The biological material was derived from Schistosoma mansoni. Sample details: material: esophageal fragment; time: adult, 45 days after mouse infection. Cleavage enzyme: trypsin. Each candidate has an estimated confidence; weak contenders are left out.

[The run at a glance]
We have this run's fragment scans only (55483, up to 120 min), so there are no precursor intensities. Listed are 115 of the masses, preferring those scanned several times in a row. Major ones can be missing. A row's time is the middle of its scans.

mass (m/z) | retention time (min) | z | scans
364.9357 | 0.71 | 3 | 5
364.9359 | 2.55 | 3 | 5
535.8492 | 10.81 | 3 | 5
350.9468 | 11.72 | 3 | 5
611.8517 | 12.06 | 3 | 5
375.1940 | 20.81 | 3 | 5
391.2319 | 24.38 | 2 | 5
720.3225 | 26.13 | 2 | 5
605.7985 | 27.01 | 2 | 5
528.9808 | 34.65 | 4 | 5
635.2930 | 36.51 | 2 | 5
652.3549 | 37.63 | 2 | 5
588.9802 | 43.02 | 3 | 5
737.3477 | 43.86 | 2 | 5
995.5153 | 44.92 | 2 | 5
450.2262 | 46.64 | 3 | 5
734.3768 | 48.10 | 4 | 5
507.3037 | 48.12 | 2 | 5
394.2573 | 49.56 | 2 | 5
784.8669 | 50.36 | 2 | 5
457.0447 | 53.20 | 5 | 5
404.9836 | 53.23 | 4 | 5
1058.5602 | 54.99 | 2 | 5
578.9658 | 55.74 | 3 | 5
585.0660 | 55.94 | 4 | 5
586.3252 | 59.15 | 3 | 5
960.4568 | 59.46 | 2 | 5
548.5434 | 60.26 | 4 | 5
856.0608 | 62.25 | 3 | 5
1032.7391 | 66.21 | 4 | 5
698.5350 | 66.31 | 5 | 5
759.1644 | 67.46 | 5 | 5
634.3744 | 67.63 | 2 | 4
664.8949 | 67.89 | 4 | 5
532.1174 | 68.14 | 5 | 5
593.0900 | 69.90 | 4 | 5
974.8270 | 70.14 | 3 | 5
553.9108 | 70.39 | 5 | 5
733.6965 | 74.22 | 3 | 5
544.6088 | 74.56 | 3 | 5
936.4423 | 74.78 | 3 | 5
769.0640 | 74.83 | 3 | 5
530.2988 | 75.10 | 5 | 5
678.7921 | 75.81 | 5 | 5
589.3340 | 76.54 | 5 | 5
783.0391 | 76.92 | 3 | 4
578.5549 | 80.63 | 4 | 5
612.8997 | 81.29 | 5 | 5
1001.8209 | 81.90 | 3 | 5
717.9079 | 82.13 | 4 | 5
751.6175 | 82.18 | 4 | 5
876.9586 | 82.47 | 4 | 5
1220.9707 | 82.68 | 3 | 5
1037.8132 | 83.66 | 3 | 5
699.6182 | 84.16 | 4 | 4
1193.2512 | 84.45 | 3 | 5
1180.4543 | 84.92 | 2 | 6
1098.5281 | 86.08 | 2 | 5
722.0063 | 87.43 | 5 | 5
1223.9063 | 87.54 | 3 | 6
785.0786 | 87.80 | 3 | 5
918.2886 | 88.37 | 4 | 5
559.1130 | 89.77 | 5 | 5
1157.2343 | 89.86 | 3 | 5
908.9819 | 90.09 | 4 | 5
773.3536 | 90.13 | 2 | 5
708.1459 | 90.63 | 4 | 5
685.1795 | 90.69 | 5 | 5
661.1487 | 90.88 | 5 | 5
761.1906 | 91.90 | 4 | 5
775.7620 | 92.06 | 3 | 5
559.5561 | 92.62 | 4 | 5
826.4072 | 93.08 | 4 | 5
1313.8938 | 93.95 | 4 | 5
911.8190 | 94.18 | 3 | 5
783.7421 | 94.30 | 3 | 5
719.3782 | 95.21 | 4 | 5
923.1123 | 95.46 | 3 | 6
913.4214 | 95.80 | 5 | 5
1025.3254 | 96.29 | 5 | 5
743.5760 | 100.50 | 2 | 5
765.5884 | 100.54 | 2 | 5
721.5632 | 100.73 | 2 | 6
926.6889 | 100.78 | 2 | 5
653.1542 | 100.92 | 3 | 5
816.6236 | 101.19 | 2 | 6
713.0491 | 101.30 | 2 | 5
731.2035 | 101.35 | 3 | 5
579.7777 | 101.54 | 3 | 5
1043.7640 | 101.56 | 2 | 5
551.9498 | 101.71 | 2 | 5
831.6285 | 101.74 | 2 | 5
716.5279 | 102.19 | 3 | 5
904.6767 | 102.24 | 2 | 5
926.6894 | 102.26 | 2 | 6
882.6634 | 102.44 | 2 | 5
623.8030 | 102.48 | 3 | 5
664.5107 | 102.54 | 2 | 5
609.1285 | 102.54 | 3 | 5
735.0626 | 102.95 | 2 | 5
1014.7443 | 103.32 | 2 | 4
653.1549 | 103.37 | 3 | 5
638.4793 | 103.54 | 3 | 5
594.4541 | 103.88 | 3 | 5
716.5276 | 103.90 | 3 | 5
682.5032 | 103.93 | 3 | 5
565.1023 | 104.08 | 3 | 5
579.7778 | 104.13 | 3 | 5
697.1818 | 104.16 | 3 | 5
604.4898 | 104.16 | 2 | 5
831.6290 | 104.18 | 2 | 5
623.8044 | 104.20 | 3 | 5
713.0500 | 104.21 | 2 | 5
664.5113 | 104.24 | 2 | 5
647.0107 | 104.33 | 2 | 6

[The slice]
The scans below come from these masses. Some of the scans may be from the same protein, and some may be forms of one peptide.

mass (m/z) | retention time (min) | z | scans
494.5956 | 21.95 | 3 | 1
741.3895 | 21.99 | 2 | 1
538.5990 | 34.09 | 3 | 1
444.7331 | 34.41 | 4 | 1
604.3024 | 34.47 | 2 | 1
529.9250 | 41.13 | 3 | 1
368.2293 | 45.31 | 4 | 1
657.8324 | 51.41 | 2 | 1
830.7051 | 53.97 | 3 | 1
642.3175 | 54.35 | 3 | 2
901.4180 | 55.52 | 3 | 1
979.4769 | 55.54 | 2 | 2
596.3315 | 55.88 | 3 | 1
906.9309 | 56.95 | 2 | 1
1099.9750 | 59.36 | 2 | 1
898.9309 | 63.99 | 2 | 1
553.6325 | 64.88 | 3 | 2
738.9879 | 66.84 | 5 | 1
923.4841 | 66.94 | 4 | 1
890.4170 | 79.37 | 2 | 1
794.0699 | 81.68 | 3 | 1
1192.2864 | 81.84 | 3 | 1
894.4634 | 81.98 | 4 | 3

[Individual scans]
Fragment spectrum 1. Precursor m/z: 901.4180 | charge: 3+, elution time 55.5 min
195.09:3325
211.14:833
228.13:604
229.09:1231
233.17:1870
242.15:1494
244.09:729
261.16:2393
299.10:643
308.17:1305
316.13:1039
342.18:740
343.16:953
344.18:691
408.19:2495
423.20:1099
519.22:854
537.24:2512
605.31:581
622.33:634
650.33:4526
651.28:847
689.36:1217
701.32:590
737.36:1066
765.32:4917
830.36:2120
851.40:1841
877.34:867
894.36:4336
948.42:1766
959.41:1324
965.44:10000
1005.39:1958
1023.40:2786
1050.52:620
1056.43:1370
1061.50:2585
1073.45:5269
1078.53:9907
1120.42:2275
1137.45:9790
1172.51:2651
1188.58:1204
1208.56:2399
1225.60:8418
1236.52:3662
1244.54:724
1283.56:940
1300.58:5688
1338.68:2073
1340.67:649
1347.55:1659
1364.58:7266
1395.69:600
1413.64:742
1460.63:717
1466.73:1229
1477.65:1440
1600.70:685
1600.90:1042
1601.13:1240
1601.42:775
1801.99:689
Ions assigned: y2 +NK = 261.16 | y3 +M[+15.9949] = 408.19 | y5 +NE = 651.28 | y6 +N = 765.32 | y7 +E = 894.36 | y8 +E = 1023.40 | y9 +N = 1137.45 | y10 +V = 1236.52 | y12 +GA = 1364.58 | y13 +I = 1477.65 | b2 +GH = 195.09 | b3 +L = 308.17 | b4 +D = 423.20 | b5 +N = 537.24 | b6 +I = 650.33 | b7 +S = 737.36 | b8 +N = 851.40 | b9 +N = 965.44 | b10 +L = 1078.53 | b11 +F = 1225.60 | b12 +I = 1338.68 | b14 +GA = 1466.73 | y4-H2O = 519.22 | y6-CH4SO = 701.32 | y7-CH4SO = 830.36 | y7-NH3 = 877.34 | y8-CH4SO = 959.41 | y8-H2O = 1005.39 | y9-CH4SO = 1073.45 | y9-NH3 = 1120.42 | y12-CH4SO = 1300.58 | y12-NH3 = 1347.55 | y13-NH3 = 1460.63 | b9-NH3 = 948.42 | b10-NH3 = 1061.50 | b11-NH3 = 1208.56 | a6 = 622.33 | int(NI) = 228.13 | int(NN) = 229.09 | int(IGA) = 242.15 | int(NE) = 244.09 | int(SNN) = 316.13 | int(NNL) = 342.18 | int(LDN) = 343.16
Suggested sequence: GHLDNISNNLFIGAVNEENNEM[+15.9949]NK
How sure: 99%
Source protein: Aconitate hydratase, mitochondrial (A0A3Q0KGR3)

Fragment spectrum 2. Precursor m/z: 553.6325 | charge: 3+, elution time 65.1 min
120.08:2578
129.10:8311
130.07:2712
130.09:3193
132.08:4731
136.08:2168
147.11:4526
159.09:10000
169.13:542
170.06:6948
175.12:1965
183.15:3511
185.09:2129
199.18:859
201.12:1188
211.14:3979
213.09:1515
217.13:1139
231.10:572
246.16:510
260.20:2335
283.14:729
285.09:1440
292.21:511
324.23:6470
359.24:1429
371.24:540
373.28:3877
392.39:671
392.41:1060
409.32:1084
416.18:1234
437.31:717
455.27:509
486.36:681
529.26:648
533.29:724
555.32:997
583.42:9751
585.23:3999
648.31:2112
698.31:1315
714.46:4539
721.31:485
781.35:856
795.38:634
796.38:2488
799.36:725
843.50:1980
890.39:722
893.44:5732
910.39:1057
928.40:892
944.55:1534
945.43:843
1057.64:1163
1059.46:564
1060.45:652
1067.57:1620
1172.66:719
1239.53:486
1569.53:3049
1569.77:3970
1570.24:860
Ions assigned: y1 +K = 147.11 | y2 +I = 260.20 | y3 +L = 373.28 | y4 +I = 486.36 | y5 +P = 583.42 | y5++ = 292.21 | y6 +M = 714.46 | y7 +E = 843.50 | y8 +T = 944.55 | y9 +L = 1057.64 | y10 +D = 1172.66 | b8 = 945.43 | y1-H2O = 129.10 | y1-NH3 = 130.09 | b5-NH3 = 585.23 | b6-NH3 = 698.31 | b7-NH3 = 799.36 | b8-NH3 = 928.40 | int(PIL) = 324.23 | int(DGKD) = 416.18 | int(PILI) = 437.31 | int(MPIL) = 455.27 | Imm-W = 159.09
Suggested sequence: WDGKDLTEMPILIK
How sure: 99%
Source protein: Aconitate hydratase, mitochondrial (A0A3Q0KGR3)

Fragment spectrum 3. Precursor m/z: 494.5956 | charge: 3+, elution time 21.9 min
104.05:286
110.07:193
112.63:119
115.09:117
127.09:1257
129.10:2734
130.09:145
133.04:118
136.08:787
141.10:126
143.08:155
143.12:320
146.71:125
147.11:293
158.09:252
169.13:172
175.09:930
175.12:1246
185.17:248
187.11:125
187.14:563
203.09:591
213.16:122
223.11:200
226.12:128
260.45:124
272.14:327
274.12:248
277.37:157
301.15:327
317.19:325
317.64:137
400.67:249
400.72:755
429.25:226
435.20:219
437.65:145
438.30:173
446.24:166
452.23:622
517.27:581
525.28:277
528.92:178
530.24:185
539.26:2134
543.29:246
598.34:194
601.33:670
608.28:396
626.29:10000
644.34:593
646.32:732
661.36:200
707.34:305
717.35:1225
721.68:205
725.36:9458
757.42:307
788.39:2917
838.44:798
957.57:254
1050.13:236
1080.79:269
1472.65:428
Ions assigned: y1 +R = 175.12 | y3 +YN = 452.23 | y4 +S = 539.26 | y5 +S = 626.29 | y6 +V = 725.36 | y7 +I = 838.44 | b3 +KGD = 301.15 | b4 +K = 429.25 | b5 +N = 543.29 | b6 +T = 644.34 | b7 +I = 757.42 | y1-NH3 = 158.09 | y2-NH3 = 272.14 | y3-NH3 = 435.20 | y5-H2O = 608.28 | y6-H2O = 707.34 | b5-H2O = 525.28 | int(IV-CO) = 185.17 | int(VS) = 187.11 | int(IV) = 213.16 | Imm-Y = 136.08
Suggested sequence: KGDKNTIVSSYNR
How sure: 99%
Source protein: Aconitate hydratase, mitochondrial (A0A3Q0KGR3)

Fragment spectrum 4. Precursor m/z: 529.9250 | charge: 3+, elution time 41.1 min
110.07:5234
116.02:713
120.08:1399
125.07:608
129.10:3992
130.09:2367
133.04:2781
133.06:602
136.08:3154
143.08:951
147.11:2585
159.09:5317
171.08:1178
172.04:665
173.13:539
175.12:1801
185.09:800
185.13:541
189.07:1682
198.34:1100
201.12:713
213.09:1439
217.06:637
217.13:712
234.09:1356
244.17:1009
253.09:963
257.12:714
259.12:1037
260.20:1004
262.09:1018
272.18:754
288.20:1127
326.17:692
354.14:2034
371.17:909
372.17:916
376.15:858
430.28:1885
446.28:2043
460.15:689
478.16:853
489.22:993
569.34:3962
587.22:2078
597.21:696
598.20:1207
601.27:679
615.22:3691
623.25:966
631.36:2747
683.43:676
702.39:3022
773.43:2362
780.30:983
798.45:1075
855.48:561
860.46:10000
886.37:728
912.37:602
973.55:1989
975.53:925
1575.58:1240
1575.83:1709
Ions assigned: y1 +K = 147.11 | y2 +L = 260.20 | y3 +W = 446.28 | y5 +GQ = 631.36 | y6 +A = 702.39 | y7 +A = 773.43 | y8 +S = 860.46 | y9 +I = 973.55 | b2 +C[+57.0215]T = 262.09 | b4 +TD = 478.16 | b5 +H = 615.22 | b8 +ISA = 886.37 | y1-H2O = 129.10 | y1-NH3 = 130.09 | b4-H2O = 460.15 | b5-H2O = 597.21 | a1 = 133.04 | a2 = 234.09 | a5 = 587.22 | int(AA) = 143.08 | int(IS-CO) = 173.13 | int(IS) = 201.12 | int(DH) = 253.09 | int(AGQ) = 257.12 | int(TDH) = 354.14 | int(GQW) = 372.17 | Imm-H = 110.07 | Imm-W = 159.09
Suggested sequence: C[+57.0215]TTDHISAAGQWLK
How sure: 99%
Source protein: Aconitate hydratase, mitochondrial (A0A3Q0KGR3)

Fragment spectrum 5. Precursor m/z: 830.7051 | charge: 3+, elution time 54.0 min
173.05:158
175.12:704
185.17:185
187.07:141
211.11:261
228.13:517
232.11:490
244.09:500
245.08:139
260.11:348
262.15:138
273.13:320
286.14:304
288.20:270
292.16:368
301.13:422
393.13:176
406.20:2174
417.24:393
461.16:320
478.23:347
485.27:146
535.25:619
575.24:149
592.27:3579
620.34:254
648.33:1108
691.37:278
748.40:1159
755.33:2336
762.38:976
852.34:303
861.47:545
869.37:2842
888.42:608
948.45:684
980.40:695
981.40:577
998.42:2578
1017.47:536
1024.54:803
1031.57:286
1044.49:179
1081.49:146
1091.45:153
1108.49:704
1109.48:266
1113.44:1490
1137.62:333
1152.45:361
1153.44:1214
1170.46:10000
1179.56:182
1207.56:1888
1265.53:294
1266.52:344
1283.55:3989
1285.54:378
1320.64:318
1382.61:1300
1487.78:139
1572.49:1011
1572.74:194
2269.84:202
Ions assigned: y1 +R = 175.12 | y2 +S = 262.15 | y4 +GS = 406.20 | y6 +GE = 592.27 | y7 +Y = 755.33 | y8 +N = 869.37 | y9 +E = 998.42 | y10 +D = 1113.44 | y11 +G = 1170.46 | y12 +I = 1283.55 | y13 +V = 1382.61 | b2 +YK = 292.16 | b4 +AD = 478.23 | b5 +G = 535.25 | b6 +I = 648.33 | b7 +N = 762.38 | b8 +W = 948.45 | b9 +C[+57.0215] = 1108.49 | b10 +V = 1207.56 | b11 +I = 1320.64 | y6-NH3 = 575.24 | y8-NH3 = 852.34 | y9-H2O = 980.40 | y9-NH3 = 981.40 | y11-H2O = 1152.45 | y11-NH3 = 1153.44 | y12-H2O = 1265.53 | y12-NH3 = 1266.52 | b9-NH3 = 1091.45 | a6 = 620.34 | a10 = 1179.56 | int(DG) = 173.05 | int(AD) = 187.07 | int(IN) = 228.13 | int(C[+57.0215]V-CO) = 232.11 | int(EN) = 244.09 | int(DE) = 245.08 | int(C[+57.0215]V) = 260.11 | int(NW-CO) = 273.13 | int(DGI) = 286.14 | int(NW) = 301.13 | int(NWC[+57.0215]) = 461.16
Suggested sequence: YKADGINWC[+57.0215]VIGDENYGEGSSR
How sure: 99%
Source protein: Aconitate hydratase, mitochondrial (A0A3Q0KGR3)

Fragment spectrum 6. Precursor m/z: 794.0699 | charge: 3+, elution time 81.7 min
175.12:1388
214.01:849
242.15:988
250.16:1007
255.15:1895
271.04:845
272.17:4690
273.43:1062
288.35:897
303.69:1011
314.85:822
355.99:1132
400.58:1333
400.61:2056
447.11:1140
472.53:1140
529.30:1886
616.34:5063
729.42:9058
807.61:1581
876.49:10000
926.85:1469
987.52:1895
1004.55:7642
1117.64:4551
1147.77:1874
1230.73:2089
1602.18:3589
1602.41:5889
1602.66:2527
Ions assigned: y1 +R = 175.12 | y2 +P = 272.17 | y5 +SGL = 529.30 | y6 +S = 616.34 | y7 +I = 729.42 | y8 +F = 876.49 | y9 +Q = 1004.55 | y10 +L = 1117.64 | y11 +L = 1230.73 | y2-NH3 = 255.15 | y9-NH3 = 987.52 | int(LQ) = 242.15
Suggested sequence: VAM[+15.9949]QDATAQM[+15.9949]ALLQFISSGLPR
How sure: 90%
Source protein: Aconitate hydratase, mitochondrial (A0A3Q0KGR3)

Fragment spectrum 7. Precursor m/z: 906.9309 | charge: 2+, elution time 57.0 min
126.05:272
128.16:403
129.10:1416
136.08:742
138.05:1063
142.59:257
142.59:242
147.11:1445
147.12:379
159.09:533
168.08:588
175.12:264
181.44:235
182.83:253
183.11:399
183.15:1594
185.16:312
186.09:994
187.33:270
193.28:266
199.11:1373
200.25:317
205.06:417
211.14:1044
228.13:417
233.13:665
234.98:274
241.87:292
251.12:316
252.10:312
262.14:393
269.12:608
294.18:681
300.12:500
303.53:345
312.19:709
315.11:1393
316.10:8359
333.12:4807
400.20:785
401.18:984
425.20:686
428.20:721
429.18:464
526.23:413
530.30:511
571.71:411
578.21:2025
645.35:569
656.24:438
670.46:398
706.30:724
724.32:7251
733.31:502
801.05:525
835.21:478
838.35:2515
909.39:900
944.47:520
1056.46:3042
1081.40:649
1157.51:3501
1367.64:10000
Ions assigned: y1 +K = 147.11 | y2 +D = 262.14 | y3 +Y = 425.20 | y6 +PSD = 724.32 | y7 +N = 838.35 | y8 +A = 909.39 | y9 +F = 1056.46 | y10 +T = 1157.51 | y12 +PL = 1367.64 | b2 +QG = 186.09 | b3 +M[+15.9949] = 333.12 | y1-H2O = 129.10 | y6-H2O = 706.30 | b2-H2O = 168.08 | b3-CH4SO = 269.12 | b3-H2O = 315.11 | b3-NH3 = 316.10 | b4-H2O = 428.20 | b4-NH3 = 429.18 | b5-NH3 = 526.23 | int(LP-CO) = 183.15 | int(GM[+15.9949]) = 205.06 | int(LP) = 211.14 | int(PLT-H2O) = 294.18 | int(PSD) = 300.12 | int(PLT) = 312.19 | int(PLTFA) = 530.30 | int(PSDYD) = 578.21 | Imm-Y = 136.08
Suggested sequence: QGM[+15.9949]LPLTFANPSDYDK
How sure: 99%
Source protein: Aconitate hydratase, mitochondrial (A0A3Q0KGR3)

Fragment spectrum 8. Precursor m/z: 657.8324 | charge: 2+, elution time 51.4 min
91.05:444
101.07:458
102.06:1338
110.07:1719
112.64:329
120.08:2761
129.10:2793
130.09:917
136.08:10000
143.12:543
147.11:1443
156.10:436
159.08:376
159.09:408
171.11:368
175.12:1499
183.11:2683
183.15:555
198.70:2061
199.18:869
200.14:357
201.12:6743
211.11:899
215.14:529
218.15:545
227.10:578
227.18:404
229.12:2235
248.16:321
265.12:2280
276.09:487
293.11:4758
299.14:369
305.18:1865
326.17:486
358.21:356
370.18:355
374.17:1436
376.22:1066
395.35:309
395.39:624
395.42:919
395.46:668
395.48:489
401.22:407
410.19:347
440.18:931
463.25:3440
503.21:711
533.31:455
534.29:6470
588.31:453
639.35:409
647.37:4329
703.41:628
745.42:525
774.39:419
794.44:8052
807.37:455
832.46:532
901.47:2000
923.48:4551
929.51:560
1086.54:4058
Ions assigned: y1 +K = 147.11 | y2 +A = 218.15 | y3 +S = 305.18 | y4 +A = 376.22 | y5 +S = 463.25 | y6 +A = 534.29 | y7 +L = 647.37 | y8 +F = 794.44 | y9 +E = 923.48 | y10 +Y = 1086.54 | b2 +EV = 229.12 | y1-H2O = 129.10 | y1-NH3 = 130.09 | y2-H2O = 200.14 | y4-H2O = 358.21 | b2-H2O = 211.11 | b3-H2O = 374.17 | b4-H2O = 503.21 | a1 = 102.06 | a2 = 201.12 | int(AS) = 159.08 | int(YE-CO) = 265.12 | int(YE) = 293.11 | int(YEF) = 440.18 | Imm-F = 120.08 | Imm-Y = 136.08
Suggested sequence: EVYEFLASASAK
How sure: 99%
Source protein: Aconitate hydratase, mitochondrial (A0A3Q0KGR3)

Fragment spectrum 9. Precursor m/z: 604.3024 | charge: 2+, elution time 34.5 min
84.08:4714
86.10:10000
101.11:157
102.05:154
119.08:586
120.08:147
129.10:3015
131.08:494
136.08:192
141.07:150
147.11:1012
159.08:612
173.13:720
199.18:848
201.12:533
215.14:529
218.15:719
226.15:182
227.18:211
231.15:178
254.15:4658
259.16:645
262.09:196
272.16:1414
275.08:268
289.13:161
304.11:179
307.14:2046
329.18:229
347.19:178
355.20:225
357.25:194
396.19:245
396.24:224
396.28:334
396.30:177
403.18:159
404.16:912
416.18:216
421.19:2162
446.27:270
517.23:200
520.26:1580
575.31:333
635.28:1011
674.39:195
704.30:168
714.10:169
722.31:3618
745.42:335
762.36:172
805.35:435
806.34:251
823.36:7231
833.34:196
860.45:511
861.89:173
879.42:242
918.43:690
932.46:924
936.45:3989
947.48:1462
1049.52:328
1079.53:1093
Ions assigned: y1 +K = 147.11 | y2 +C[+57.0215] = 307.14 | y3 +N = 421.19 | y4 +V = 520.26 | y5 +D = 635.28 | y6 +S = 722.31 | y7 +T = 823.36 | y8 +L = 936.45 | b2 +AS = 159.08 | b3 +L = 272.16 | y1-H2O = 129.10 | y2-H2O = 289.13 | y3-NH3 = 404.16 | y6-H2O = 704.30 | y7-H2O = 805.35 | y7-NH3 = 806.34 | y7-H2O++ = 403.18 | y8-H2O = 918.43 | b2-H2O = 141.07 | b3-H2O = 254.15 | a2 = 131.08 | int(SL-CO) = 173.13 | int(LL-CO) = 199.18 | int(SL) = 201.12 | int(LT) = 215.14 | int(LL) = 227.18 | int(NC[+57.0215]) = 275.08 | int(TSD) = 304.11 | int(SDVN) = 416.18 | Imm-K-NH3 = 84.08 | Imm-L/I = 86.10 | Imm-K = 101.11
Suggested sequence: ASLLTSDVNC[+57.0215]K
How sure: 99%
Source protein: Aconitate hydratase, mitochondrial (A0A3Q0KGR3)

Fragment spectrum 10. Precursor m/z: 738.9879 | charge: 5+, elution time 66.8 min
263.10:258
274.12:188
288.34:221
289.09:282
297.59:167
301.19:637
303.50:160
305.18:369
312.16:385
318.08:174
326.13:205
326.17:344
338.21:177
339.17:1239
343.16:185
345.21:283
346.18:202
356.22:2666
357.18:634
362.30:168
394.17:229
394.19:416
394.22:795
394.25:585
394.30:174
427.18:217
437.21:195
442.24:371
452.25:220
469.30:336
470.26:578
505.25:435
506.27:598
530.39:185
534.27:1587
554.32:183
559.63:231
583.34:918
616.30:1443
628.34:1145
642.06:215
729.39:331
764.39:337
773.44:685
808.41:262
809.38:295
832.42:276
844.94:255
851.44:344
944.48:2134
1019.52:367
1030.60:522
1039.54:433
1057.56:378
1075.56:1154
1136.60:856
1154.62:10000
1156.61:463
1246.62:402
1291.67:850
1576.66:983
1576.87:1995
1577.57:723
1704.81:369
Ions assigned: y3 +ASK = 305.18 | y4 +H = 442.24 | y6 +SS = 616.30 | y7 +L = 729.39 | y9 +SQ = 944.48 | y10 +I = 1057.56 | y12 +HP = 1291.67 | b3 +IIE = 356.22 | b4 +I = 469.30 | b5 +N = 583.34 | b10 = 1154.62 | y10-H2O = 1039.54 | b3-H2O = 338.21 | b10-H2O = 1136.60 | int(PDL) = 326.17 | int(EIN-H2O) = 339.17 | int(NLD) = 343.16 | int(PFT) = 346.18 | int(EIN) = 357.18 | int(DLAH) = 437.21 | int(IEIN) = 470.26 | int(PHVNG) = 505.25 | int(PDLAH) = 534.27
Suggested sequence: IIEINLDTLEPHVNGPFTPDLAHPISQLSSHASK
How sure: 90%
Source protein: Aconitate hydratase, mitochondrial (A0A3Q0KGR3)

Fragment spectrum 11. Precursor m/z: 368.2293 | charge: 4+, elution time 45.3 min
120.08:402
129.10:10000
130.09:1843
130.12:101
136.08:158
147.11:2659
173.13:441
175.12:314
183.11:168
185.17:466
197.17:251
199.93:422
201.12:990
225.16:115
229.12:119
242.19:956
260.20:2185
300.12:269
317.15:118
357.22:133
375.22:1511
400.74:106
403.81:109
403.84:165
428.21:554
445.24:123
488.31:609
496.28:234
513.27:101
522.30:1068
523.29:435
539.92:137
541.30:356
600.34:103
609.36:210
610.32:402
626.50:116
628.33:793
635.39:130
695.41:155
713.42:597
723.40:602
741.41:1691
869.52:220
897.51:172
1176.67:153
Ions assigned: y1 +K = 147.11 | y2 +L = 260.20 | y3 +D = 375.22 | y4 +L = 488.31 | b2 +IK = 242.19 | b5 +PSD = 541.30 | b8 +KIS = 869.52 | y1-H2O = 129.10 | y1-NH3 = 130.09 | y3-H2O = 357.22 | b2-NH3 = 225.16 | b5-H2O = 523.29 | int(PSD) = 300.12 | int(KPSD) = 428.21 | int(PSDKIS) = 628.33
Suggested sequence: IKPSDKISLLDLK
How sure: 99%
Source protein: Aconitate hydratase, mitochondrial (A0A3Q0KGR3)

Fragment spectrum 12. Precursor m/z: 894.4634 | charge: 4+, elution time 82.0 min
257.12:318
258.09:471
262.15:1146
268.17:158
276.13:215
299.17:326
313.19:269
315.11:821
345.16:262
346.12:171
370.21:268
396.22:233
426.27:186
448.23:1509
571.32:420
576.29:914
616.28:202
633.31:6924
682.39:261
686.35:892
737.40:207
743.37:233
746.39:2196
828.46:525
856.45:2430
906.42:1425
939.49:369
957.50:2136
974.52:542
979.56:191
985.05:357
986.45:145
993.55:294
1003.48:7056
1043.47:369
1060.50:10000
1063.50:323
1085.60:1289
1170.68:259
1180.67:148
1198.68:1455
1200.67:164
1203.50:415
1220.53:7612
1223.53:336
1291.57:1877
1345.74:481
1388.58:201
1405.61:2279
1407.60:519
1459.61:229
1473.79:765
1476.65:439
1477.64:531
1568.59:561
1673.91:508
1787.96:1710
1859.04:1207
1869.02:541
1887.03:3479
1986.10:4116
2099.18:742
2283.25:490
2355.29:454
Ions assigned: y2 +SR = 262.15 | y3 +W = 448.23 | y4 +Q = 576.29 | y5 +G = 633.31 | y6 +I = 746.39 | y7 +C[+57.0215] = 906.42 | y8 +P = 1003.48 | y9 +G = 1060.50 | y10 +C[+57.0215] = 1220.53 | y11 +A = 1291.57 | y12 +N = 1405.61 | y13 +A = 1476.65 | b5 = 571.32 | b6 +D = 686.35 | b7 +G = 743.37 | b8 +I = 856.45 | b9 +T = 957.50 | b10 +K = 1085.60 | b11 +I = 1198.68 | b12 +F = 1345.74 | b13 +Q = 1473.79 | b13++ = 737.40 | b15 +SI = 1673.91 | b17 +GG = 1787.96 | b18 +V = 1887.03 | b19 +V = 1986.10 | b19++ = 993.55 | b20 +L = 2099.18 | b23 +ANA = 2355.29 | y5-NH3 = 616.28 | y8-NH3 = 986.45 | y9-NH3 = 1043.47 | y10-NH3 = 1203.50 | y12-NH3 = 1388.58 | y13-NH3 = 1459.61 | b3-H2O = 268.17 | b9-H2O = 939.49 | b11-H2O = 1180.67 | b15-H2O++ = 828.46 | b18-H2O = 1869.02 | b19-NH3++ = 985.05 | a11 = 1170.68 | a18 = 1859.04 | int(ANA) = 257.12 | int(PC[+57.0215]) = 258.09 | int(FQ) = 276.13 | int(LAN) = 299.17 | int(GGVV) = 313.19 | int(C[+57.0215]GP) = 315.11 | int(NAC[+57.0215]) = 346.12 | int(LANA) = 370.21 | y13 13C = 1477.64
Suggested sequence: ATIERDGITKIFQSIGGVVLANAC[+57.0215]GPC[+57.0215]IGQWSR
How sure: 99%
Source protein: Aconitate hydratase, mitochondrial (A0A3Q0KGR3)

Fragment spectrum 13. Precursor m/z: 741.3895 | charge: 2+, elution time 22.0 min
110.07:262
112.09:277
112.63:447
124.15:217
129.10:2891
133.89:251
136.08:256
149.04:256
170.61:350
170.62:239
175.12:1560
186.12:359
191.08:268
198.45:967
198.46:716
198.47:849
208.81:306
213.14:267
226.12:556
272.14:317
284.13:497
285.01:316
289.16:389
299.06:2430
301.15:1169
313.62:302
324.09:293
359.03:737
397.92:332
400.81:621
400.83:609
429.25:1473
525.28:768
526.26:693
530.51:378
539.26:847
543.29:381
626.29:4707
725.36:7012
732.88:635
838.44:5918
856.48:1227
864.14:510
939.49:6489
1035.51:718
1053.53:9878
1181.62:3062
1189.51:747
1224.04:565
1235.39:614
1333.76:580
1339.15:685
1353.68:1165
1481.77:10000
The same neutral mass as scan 3, in a different charge state and at about the same time. Shared peaks include scan 3's b3, b4, b5, y1, y4, y5, y6 and y7.
Ions assigned: y1 +R = 175.12 | y2 +N = 289.16 | y4 +SY = 539.26 | y5 +S = 626.29 | y6 +V = 725.36 | y7 +I = 838.44 | y8 +T = 939.49 | y9 +N = 1053.53 | y10 +K = 1181.62 | y12 +GD = 1353.68 | b2 +KG = 186.12 | b3 +D = 301.15 | b4 +K = 429.25 | b5 +N = 543.29 | b8 +TIV = 856.48 | y2-NH3 = 272.14 | y9-H2O = 1035.51 | b3-NH3 = 284.13 | b5-H2O = 525.28 | b5-NH3 = 526.26 | precursor-NH3++ = 732.88 | precursor = 1481.77 | Imm-R-NH3 = 112.09 | Imm-Y = 136.08
Suggested sequence: KGDKNTIVSSYNR
How sure: 99%
Source protein: Aconitate hydratase, mitochondrial (A0A3Q0KGR3)

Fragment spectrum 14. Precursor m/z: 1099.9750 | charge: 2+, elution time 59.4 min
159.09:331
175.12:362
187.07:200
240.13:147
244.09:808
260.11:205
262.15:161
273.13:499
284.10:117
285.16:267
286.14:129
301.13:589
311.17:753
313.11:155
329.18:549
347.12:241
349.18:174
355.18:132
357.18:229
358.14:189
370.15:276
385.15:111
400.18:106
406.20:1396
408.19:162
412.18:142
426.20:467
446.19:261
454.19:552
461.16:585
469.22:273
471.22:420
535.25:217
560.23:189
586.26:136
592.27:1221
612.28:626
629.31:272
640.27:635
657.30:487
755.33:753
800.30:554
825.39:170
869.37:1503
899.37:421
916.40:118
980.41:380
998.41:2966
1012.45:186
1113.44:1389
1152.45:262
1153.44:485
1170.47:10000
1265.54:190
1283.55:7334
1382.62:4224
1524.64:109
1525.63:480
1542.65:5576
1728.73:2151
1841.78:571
Compared with scan 5, the neutral mass is about 291.16 Da lighter. The peaks in common include that scan's y6, y7, y8, y9, y10, y11, y12 and y13. Moved by the same mass: that scan's b4 to 187.07 (b2 here), b5 to 244.09 (b3 here), b6 to 357.18 (b4 here), b7 to 471.22 (b5 here), b8 to 657.30 (b6 here).
Ions assigned: y1 +R = 175.12 | y2 +S = 262.15 | y3 +S = 349.18 | y4 +G = 406.20 | y5 +E = 535.25 | y6 +G = 592.27 | y7 +Y = 755.33 | y8 +N = 869.37 | y9 +E = 998.41 | y10 +D = 1113.44 | y11 +G = 1170.47 | y12 +I = 1283.55 | y13 +V = 1382.62 | y14 +C[+57.0215] = 1542.65 | y15 +W = 1728.73 | b2 +AD = 187.07 | b3 +G = 244.09 | b4 +I = 357.18 | b5 +N = 471.22 | b6 +W = 657.30 | b8 +C[+57.0215]V = 916.40 | y9-H2O = 980.41 | y11-H2O = 1152.45 | y11-NH3 = 1153.44 | y12-H2O = 1265.54 | y14-H2O = 1524.64 | y14-NH3 = 1525.63 | b5-NH3 = 454.19 | b6-NH3 = 640.27 | b7-NH3 = 800.30 | b8-NH3 = 899.37 | b9-NH3 = 1012.45 | a4 = 329.18 | a6 = 629.31 | int(C[+57.0215]V) = 260.11 | int(NW-CO) = 273.13 | int(GIN) = 285.16 | int(DGI) = 286.14 | int(NW) = 301.13 | int(WC[+57.0215]) = 347.12 | int(DGIN) = 400.18 | int(WC[+57.0215]V) = 446.19 | int(NWC[+57.0215]) = 461.16 | int(NWC[+57.0215]V) = 560.23 | Imm-W = 159.09
Suggested sequence: ADGINWC[+57.0215]VIGDENYGEGSSR
How sure: 99%
Source protein: Aconitate hydratase, mitochondrial (A0A3Q0KGR3)

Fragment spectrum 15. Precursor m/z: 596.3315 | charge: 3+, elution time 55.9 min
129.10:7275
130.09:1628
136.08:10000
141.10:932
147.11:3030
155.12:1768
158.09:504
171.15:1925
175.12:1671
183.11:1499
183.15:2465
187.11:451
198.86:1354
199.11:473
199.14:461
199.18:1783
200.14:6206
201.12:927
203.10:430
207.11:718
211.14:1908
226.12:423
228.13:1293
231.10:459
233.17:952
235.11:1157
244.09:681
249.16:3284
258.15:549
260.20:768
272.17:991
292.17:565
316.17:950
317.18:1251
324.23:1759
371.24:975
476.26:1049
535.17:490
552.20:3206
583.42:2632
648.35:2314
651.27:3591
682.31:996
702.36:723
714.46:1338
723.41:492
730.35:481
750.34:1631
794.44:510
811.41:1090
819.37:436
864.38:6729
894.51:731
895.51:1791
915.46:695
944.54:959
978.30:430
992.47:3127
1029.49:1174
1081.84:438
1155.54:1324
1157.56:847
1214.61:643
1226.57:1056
Relative to scan 2, this peptide measures about 128.10 Da heavier. Recurring here: that scan's y1, y2, y5, y6 and y8.
Ions assigned: y1 +K = 147.11 | y2 +I = 260.20 | y5 +PIL = 583.42 | y6 +M = 714.46 | y8 +TE = 944.54 | b2++ +KW = 158.09 | b6 = 730.35 | y1-NH3 = 130.09 | a6 = 702.36
Suggested sequence: KWDGKDLTEMPILIK
How sure: 90%
Source protein: Aconitate hydratase, mitochondrial (A0A3Q0KGR3)

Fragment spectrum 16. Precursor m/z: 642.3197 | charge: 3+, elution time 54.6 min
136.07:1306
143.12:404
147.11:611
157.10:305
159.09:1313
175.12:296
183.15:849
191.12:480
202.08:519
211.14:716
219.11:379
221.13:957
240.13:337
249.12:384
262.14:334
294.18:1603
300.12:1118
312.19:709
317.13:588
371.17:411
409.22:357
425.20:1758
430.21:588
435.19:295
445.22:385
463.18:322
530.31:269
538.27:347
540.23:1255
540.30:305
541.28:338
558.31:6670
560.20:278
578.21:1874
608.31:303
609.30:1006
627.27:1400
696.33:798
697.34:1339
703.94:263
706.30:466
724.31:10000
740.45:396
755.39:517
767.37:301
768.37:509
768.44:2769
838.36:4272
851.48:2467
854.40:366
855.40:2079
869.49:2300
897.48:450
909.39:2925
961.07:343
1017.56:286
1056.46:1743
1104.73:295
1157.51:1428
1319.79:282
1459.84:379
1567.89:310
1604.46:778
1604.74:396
Against scan 7, the neutral mass is about 112.09 Da heavier. Shared peaks include that scan's y1, y2, y3, y6, y7, y8, y9 and y10. Moved by the same mass: scan 7's b3 to 445.22 (b4 here).
Ions assigned: y1 +K = 147.11 | y2 +D = 262.14 | y3 +Y = 425.20 | y4 +D = 540.23 | y5 +S = 627.27 | y6 +P = 724.31 | y7 +N = 838.36 | y8 +A = 909.39 | y9 +F = 1056.46 | y10 +T = 1157.51 | b4 = 445.22 | b5 +L = 558.31 | b7 +PL = 768.44 | b8 +T = 869.49 | y6-H2O = 706.30 | b2-NH3 = 240.13 | b5-H2O = 540.30 | b5-NH3 = 541.28 | b8-H2O = 851.48 | a5 = 530.31 | a7 = 740.45 | int(LP-CO) = 183.15 | int(FA-CO) = 191.12 | int(LP) = 211.14 | int(FA) = 219.11 | int(TF-CO) = 221.13 | int(TF) = 249.12 | int(PLT-H2O) = 294.18 | int(PSD) = 300.12 | int(PLT) = 312.19 | int(QGM) = 317.13 | int(QGML) = 430.21 | int(PSDY) = 463.18 | int(PSDYD) = 578.21 | Imm-Y = 136.07
Suggested sequence: KQGMLPLTFANPSDYDK
How sure: 99%
Source protein: Aconitate hydratase, mitochondrial (A0A3Q0KGR3)

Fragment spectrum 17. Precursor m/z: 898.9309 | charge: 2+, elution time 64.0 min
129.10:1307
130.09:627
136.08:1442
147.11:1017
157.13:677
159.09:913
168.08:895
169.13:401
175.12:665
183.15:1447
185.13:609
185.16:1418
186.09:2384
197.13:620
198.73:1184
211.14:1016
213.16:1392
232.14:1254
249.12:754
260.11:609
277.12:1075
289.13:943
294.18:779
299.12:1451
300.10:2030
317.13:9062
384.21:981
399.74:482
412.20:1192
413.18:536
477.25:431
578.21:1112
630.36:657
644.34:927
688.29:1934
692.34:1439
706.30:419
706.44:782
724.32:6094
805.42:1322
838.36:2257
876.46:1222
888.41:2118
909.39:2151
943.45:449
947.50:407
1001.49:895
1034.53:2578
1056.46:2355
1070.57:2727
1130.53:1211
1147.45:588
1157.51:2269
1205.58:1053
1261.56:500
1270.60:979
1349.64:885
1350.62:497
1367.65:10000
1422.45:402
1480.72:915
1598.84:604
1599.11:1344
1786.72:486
Compared with scan 7, the neutral mass is about 16.00 Da lighter. Shared peaks include scan 7's b2, y1, y6, y7, y8, y9, y10 and y12. Moved by the same mass: scan 7's b3 to 317.13.
Ions assigned: y1 +K = 147.11 | y6 = 724.32 | y7 +N = 838.36 | y8 +A = 909.39 | y9 +F = 1056.46 | y10 +T = 1157.51 | y11 +L = 1270.60 | y12 +P = 1367.65 | y13 +L = 1480.72 | b2 +QG = 186.09 | b3 +M = 317.13 | y1-H2O = 129.10 | y1-NH3 = 130.09 | y6-H2O = 706.30 | y12-H2O = 1349.64 | y12-NH3 = 1350.62 | b2-H2O = 168.08 | b3-H2O = 299.12 | b3-NH3 = 300.10 | b4-H2O = 412.20 | b4-NH3 = 413.18 | a3 = 289.13 | int(LP-CO) = 183.15 | int(LP) = 211.14 | int(TF) = 249.12 | int(PSDYD) = 578.21 | int(PLTFAN) = 644.34 | Imm-Y = 136.08
Suggested sequence: QGMLPLTFANPSDYDK
How sure: 99%
Source protein: Aconitate hydratase, mitochondrial (A0A3Q0KGR3)
Apparently also in the isolation window: VLTVEDHAPEGGIGDAVSAALSQC[+57.0215]GIK (3+), giving b2 = 213.16 | y4 = 477.25 | y6 = 692.34 | y7 = 805.42 | y8 = 876.46 | y9 = 947.50 | y10 = 1034.53 | b12 = 1205.58

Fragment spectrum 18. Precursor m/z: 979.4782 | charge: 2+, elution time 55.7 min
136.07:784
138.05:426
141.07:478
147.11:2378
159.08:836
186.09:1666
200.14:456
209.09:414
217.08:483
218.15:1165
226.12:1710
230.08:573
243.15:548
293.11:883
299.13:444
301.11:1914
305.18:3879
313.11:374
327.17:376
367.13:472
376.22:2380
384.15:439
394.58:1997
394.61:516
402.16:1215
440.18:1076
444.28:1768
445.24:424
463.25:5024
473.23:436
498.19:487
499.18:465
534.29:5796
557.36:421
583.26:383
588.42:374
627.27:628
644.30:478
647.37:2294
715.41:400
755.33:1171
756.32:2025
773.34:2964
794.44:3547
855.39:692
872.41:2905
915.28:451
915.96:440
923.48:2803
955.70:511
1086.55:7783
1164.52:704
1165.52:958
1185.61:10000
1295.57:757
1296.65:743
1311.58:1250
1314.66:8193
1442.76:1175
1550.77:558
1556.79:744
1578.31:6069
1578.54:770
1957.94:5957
Relative to scan 8, the neutral mass is about 643.29 Da heavier. The peaks in common include that scan's y3, y4, y5, y6, y7, y8, y9 and y10. Moved by the same mass: that scan's b2 to 872.41 (b8 here).
Ions assigned: y1 +K = 147.11 | y2 +A = 218.15 | y3 +S = 305.18 | y4 +A = 376.22 | y5 +S = 463.25 | y6 +A = 534.29 | y7 +L = 647.37 | y8 +F = 794.44 | y9 +E = 923.48 | y10 +Y = 1086.55 | y11 +V = 1185.61 | y12 +E = 1314.66 | y13 +K = 1442.76 | y14 +N = 1556.79 | b2 +AN = 186.09 | b3 +D = 301.11 | b4 +T = 402.16 | b6 +NK = 644.30 | b7 +E = 773.34 | b8 +V = 872.41 | b10 +YE = 1164.52 | b11 +F = 1311.58 | y2-H2O = 200.14 | y5-H2O = 445.24 | y12-H2O = 1296.65 | b4-H2O = 384.15 | b5-H2O = 498.19 | b5-NH3 = 499.18 | b6-NH3 = 627.27 | b7-H2O = 755.33 | b7-NH3 = 756.32 | b8-NH3 = 855.39 | precursor = 1957.94 | int(AS-H2O) = 141.07 | int(AS) = 159.08 | int(DT) = 217.08 | int(ND) = 230.08 | int(NK) = 243.15 | int(YE) = 293.11 | int(YEF) = 440.18 | int(TNKE) = 473.23 | Imm-Y = 136.07 | b10 13C = 1165.52
Suggested sequence: ANDTNKEVYEFLASASAK
How sure: 99%
Source protein: Aconitate hydratase, mitochondrial (A0A3Q0KGR3)

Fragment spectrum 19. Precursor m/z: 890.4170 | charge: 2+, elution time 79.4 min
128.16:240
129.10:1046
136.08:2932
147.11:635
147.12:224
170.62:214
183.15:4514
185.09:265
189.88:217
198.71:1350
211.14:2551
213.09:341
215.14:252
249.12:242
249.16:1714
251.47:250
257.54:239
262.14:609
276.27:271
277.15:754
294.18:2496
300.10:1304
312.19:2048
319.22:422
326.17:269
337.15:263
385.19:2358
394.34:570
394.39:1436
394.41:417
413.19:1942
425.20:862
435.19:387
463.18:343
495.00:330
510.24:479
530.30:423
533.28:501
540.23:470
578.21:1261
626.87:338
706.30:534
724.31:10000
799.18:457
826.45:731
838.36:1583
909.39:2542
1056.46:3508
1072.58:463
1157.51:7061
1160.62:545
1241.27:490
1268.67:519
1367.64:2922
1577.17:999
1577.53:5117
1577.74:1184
Compared with scan 17, the neutral mass is about 17.03 Da lighter. Shared peaks include that scan's y1, y6, y7, y8, y9, y10 and y12. Shifted by that mass: that scan's b3 to 300.10.
Ions assigned: y1 +K = 147.11 | y2 +D = 262.14 | y3 +Y = 425.20 | y4 +D = 540.23 | y6 +PS = 724.31 | y7 +N = 838.36 | y8 +A = 909.39 | y9 +F = 1056.46 | y10 +T = 1157.51 | y12 +PL = 1367.64 | b3 +[-17.0265]-QGM = 300.10 | b4 +L = 413.19 | b5 +P = 510.24 | y1-H2O = 129.10 | y6-H2O = 706.30 | a4 = 385.19 | int(LP-CO) = 183.15 | int(PS) = 185.09 | int(LP) = 211.14 | int(LT) = 215.14 | int(TF) = 249.12 | int(PLT-H2O) = 294.18 | int(PLT) = 312.19 | int(PSDY) = 463.18 | int(PLTFA) = 530.30 | int(PSDYD) = 578.21 | Imm-Y = 136.08
Suggested sequence: [-17.0265]-QGMLPLTFANPSDYDK
How sure: 99%
Source protein: Aconitate hydratase, mitochondrial (A0A3Q0KGR3)

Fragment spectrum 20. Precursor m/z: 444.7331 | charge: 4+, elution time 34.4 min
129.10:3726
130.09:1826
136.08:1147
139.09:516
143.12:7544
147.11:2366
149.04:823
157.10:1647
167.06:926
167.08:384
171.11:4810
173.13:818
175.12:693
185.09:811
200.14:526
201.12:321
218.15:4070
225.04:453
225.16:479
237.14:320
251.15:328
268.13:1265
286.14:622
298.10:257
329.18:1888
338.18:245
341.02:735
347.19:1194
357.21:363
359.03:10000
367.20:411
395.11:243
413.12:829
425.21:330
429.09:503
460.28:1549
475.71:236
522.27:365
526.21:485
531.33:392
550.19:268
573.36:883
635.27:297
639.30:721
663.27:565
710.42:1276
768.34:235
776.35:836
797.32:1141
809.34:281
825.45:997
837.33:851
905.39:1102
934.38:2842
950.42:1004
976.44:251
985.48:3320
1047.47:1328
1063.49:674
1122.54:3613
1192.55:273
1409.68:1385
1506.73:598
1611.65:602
Ions assigned: y1 +K = 147.11 | y2 +A = 218.15 | y3 +E = 347.19 | y4 +I = 460.28 | y5 +L = 573.36 | y6 +H = 710.42 | y7 +D = 825.45 | y8 +C[+57.0215] = 985.48 | y9 +H = 1122.54 | y12 +STV = 1409.68 | y13 +P = 1506.73 | b2 +VA = 171.11 | y1-H2O = 129.10 | y1-NH3 = 130.09 | y2-H2O = 200.14 | y2-NH3 = 201.12 | y3-H2O = 329.18 | a2 = 143.12 | int(PS-CO) = 157.10 | int(PS-H2O) = 167.08 | int(PS) = 185.09 | int(VH) = 237.14 | int(HL) = 251.15 | int(PST-H2O) = 268.13 | int(PST) = 286.14 | int(HC[+57.0215]) = 298.10 | int(TVH) = 338.18 | int(HC[+57.0215]D) = 413.12 | int(STVH) = 425.21 | int(PSTVH) = 522.27 | int(C[+57.0215]DHL) = 526.21 | int(HC[+57.0215]DH) = 550.19
Suggested sequence: VAVPSTVHC[+57.0215]DHLIEAK
How sure: 99%
Source protein: Aconitate hydratase, mitochondrial (A0A3Q0KGR3)

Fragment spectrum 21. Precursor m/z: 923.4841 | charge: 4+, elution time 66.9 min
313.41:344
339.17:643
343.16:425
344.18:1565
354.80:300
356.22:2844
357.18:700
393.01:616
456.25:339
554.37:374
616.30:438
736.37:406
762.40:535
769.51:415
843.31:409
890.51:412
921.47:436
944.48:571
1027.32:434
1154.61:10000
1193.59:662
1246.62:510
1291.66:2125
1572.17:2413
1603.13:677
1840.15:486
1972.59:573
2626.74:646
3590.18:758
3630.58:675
The same neutral mass as scan 10, in a different charge state and at about the same time. Shared peaks include that scan's b3, b10, y6, y9 and y12.
Ions assigned: y6 = 616.30 | y9 +SQL = 944.48 | y12 +HPI = 1291.66 | b3 +IIE = 356.22 | b10 = 1154.61 | int(TLE) = 344.18
Suggested sequence: IIEINLDTLEPHVNGPFTPDLAHPISQLSSHASK
How sure: 60%
Source protein: Aconitate hydratase, mitochondrial (A0A3Q0KGR3), if the peptide is right

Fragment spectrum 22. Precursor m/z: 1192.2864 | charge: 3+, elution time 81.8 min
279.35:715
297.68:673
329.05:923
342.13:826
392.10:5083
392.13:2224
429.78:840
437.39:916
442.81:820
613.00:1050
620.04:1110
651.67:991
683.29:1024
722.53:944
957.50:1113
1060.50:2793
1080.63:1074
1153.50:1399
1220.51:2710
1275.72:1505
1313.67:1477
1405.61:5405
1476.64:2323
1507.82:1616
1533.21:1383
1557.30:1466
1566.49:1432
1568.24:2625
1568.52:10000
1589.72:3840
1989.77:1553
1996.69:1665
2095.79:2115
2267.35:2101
The same neutral mass as scan 12, at another charge and at about the same time. Shared peaks include that scan's b9, y9, y10, y12 and y13.
Ions assigned: y9 = 1060.50 | y10 +C[+57.0215] = 1220.51 | y12 +NA = 1405.61 | y13 +A = 1476.64 | y14 +L = 1589.72 | b9 = 957.50
Suggested sequence: ATIERDGITKIFQSIGGVVLANAC[+57.0215]GPC[+57.0215]IGQWSR
How sure: 60%
Source protein: Aconitate hydratase, mitochondrial (A0A3Q0KGR3), if the peptide is right

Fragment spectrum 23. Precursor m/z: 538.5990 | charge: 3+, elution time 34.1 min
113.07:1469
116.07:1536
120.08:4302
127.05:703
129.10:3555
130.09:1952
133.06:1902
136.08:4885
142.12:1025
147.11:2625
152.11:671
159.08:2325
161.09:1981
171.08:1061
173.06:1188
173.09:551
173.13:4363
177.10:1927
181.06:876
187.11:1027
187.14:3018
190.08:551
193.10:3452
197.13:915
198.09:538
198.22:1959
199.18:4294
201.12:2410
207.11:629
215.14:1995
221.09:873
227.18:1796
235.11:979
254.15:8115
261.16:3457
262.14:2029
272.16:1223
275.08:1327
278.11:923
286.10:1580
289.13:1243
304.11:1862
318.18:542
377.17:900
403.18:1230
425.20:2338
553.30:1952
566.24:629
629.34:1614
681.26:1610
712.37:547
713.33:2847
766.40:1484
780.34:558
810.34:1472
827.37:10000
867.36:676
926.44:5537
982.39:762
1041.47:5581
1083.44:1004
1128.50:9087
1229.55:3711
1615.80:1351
Relative to scan 9, the neutral mass is about 406.18 Da heavier. Shared peaks include that scan's b2, b3 and y1. Shifted by that mass: scan 9's y2 to 713.33 (y5 here), y3 to 827.37 (y6 here), y4 to 926.44 (y7 here), y5 to 1041.47 (y8 here), y6 to 1128.50 (y9 here).
Ions assigned: y1 +K = 147.11 | y2 +D = 262.14 | y3 +Y = 425.20 | y4 +K = 553.30 | y5 +C[+57.0215] = 713.33 | y6 +N = 827.37 | y7 +V = 926.44 | y8 +D = 1041.47 | y9 +S = 1128.50 | y10 +T = 1229.55 | b2 +AS = 159.08 | b3 +L = 272.16 | y1-H2O = 129.10 | y1-NH3 = 130.09 | y6-NH3 = 810.34 | b3-H2O = 254.15 | int(SL-CO) = 173.13 | int(LT-CO) = 187.14 | int(LT-H2O) = 197.13 | int(LL-CO) = 199.18 | int(SL) = 201.12 | int(LT) = 215.14 | int(LL) = 227.18 | int(NC[+57.0215]) = 275.08 | int(TSD-H2O) = 286.10 | int(C[+57.0215]K) = 289.13 | int(TSD) = 304.11 | int(NC[+57.0215]K) = 403.18 | int(NC[+57.0215]KY) = 566.24 | Imm-Y = 136.08
Suggested sequence: ASLLTSDVNC[+57.0215]KYDK
How sure: 99%
Source protein: Aconitate hydratase, mitochondrial (A0A3Q0KGR3)

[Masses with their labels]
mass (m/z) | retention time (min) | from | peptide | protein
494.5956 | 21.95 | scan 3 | KGDKNTIVSSYNR | Aconitate hydratase, mitochondrial (A0A3Q0KGR3)
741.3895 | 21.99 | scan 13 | KGDKNTIVSSYNR | Aconitate hydratase, mitochondrial (A0A3Q0KGR3)
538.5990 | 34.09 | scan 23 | ASLLTSDVNC[+57.0215]KYDK | Aconitate hydratase, mitochondrial (A0A3Q0KGR3)
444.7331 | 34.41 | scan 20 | VAVPSTVHC[+57.0215]DHLIEAK | Aconitate hydratase, mitochondrial (A0A3Q0KGR3)
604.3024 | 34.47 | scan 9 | ASLLTSDVNC[+57.0215]K | Aconitate hydratase, mitochondrial (A0A3Q0KGR3)
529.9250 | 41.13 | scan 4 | C[+57.0215]TTDHISAAGQWLK | Aconitate hydratase, mitochondrial (A0A3Q0KGR3)
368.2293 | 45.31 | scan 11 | IKPSDKISLLDLK | Aconitate hydratase, mitochondrial (A0A3Q0KGR3)
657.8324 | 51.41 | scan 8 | EVYEFLASASAK | Aconitate hydratase, mitochondrial (A0A3Q0KGR3)
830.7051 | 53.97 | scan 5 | YKADGINWC[+57.0215]VIGDENYGEGSSR | Aconitate hydratase, mitochondrial (A0A3Q0KGR3)
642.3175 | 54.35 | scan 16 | KQGMLPLTFANPSDYDK | Aconitate hydratase, mitochondrial (A0A3Q0KGR3)
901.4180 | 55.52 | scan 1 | GHLDNISNNLFIGAVNEENNEM[+15.9949]NK | Aconitate hydratase, mitochondrial (A0A3Q0KGR3)
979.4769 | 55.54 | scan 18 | ANDTNKEVYEFLASASAK | Aconitate hydratase, mitochondrial (A0A3Q0KGR3)
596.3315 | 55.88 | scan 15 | KWDGKDLTEMPILIK | Aconitate hydratase, mitochondrial (A0A3Q0KGR3)
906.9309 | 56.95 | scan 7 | QGM[+15.9949]LPLTFANPSDYDK | Aconitate hydratase, mitochondrial (A0A3Q0KGR3)
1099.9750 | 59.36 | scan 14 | ADGINWC[+57.0215]VIGDENYGEGSSR | Aconitate hydratase, mitochondrial (A0A3Q0KGR3)
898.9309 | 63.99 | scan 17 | QGMLPLTFANPSDYDK | Aconitate hydratase, mitochondrial (A0A3Q0KGR3)
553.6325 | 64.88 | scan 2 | WDGKDLTEMPILIK | Aconitate hydratase, mitochondrial (A0A3Q0KGR3)
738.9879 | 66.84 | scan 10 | IIEINLDTLEPHVNGPFTPDLAHPISQLSSHASK | Aconitate hydratase, mitochondrial (A0A3Q0KGR3)
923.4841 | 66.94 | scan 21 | IIEINLDTLEPHVNGPFTPDLAHPISQLSSHASK (uncertain) | Aconitate hydratase, mitochondrial (A0A3Q0KGR3), if the peptide is right
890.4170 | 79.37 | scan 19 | [-17.0265]-QGMLPLTFANPSDYDK | Aconitate hydratase, mitochondrial (A0A3Q0KGR3)
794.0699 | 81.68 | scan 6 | VAM[+15.9949]QDATAQM[+15.9949]ALLQFISSGLPR | Aconitate hydratase, mitochondrial (A0A3Q0KGR3)
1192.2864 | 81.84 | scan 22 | ATIERDGITKIFQSIGGVVLANAC[+57.0215]GPC[+57.0215]IGQWSR (uncertain) | Aconitate hydratase, mitochondrial (A0A3Q0KGR3), if the peptide is right
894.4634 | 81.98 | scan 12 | ATIERDGITKIFQSIGGVVLANAC[+57.0215]GPC[+57.0215]IGQWSR | Aconitate hydratase, mitochondrial (A0A3Q0KGR3)

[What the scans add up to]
- Scans 1, 2, 3, 4, 5, 6, 7, 8, 9, 10, 11, 12, 13, 14, 15, 16, 17, 18, 19, 20 and 23: 18 peptides of Aconitate hydratase, mitochondrial (A0A3Q0KGR3). These scans cover residues 89-126, 136-153, 317-364, 419-451, 456-468, 567-581, 586-599, 602-625, 644-665 and 695-724 of its 777 residues. Scans 21 and 22 may belong here too.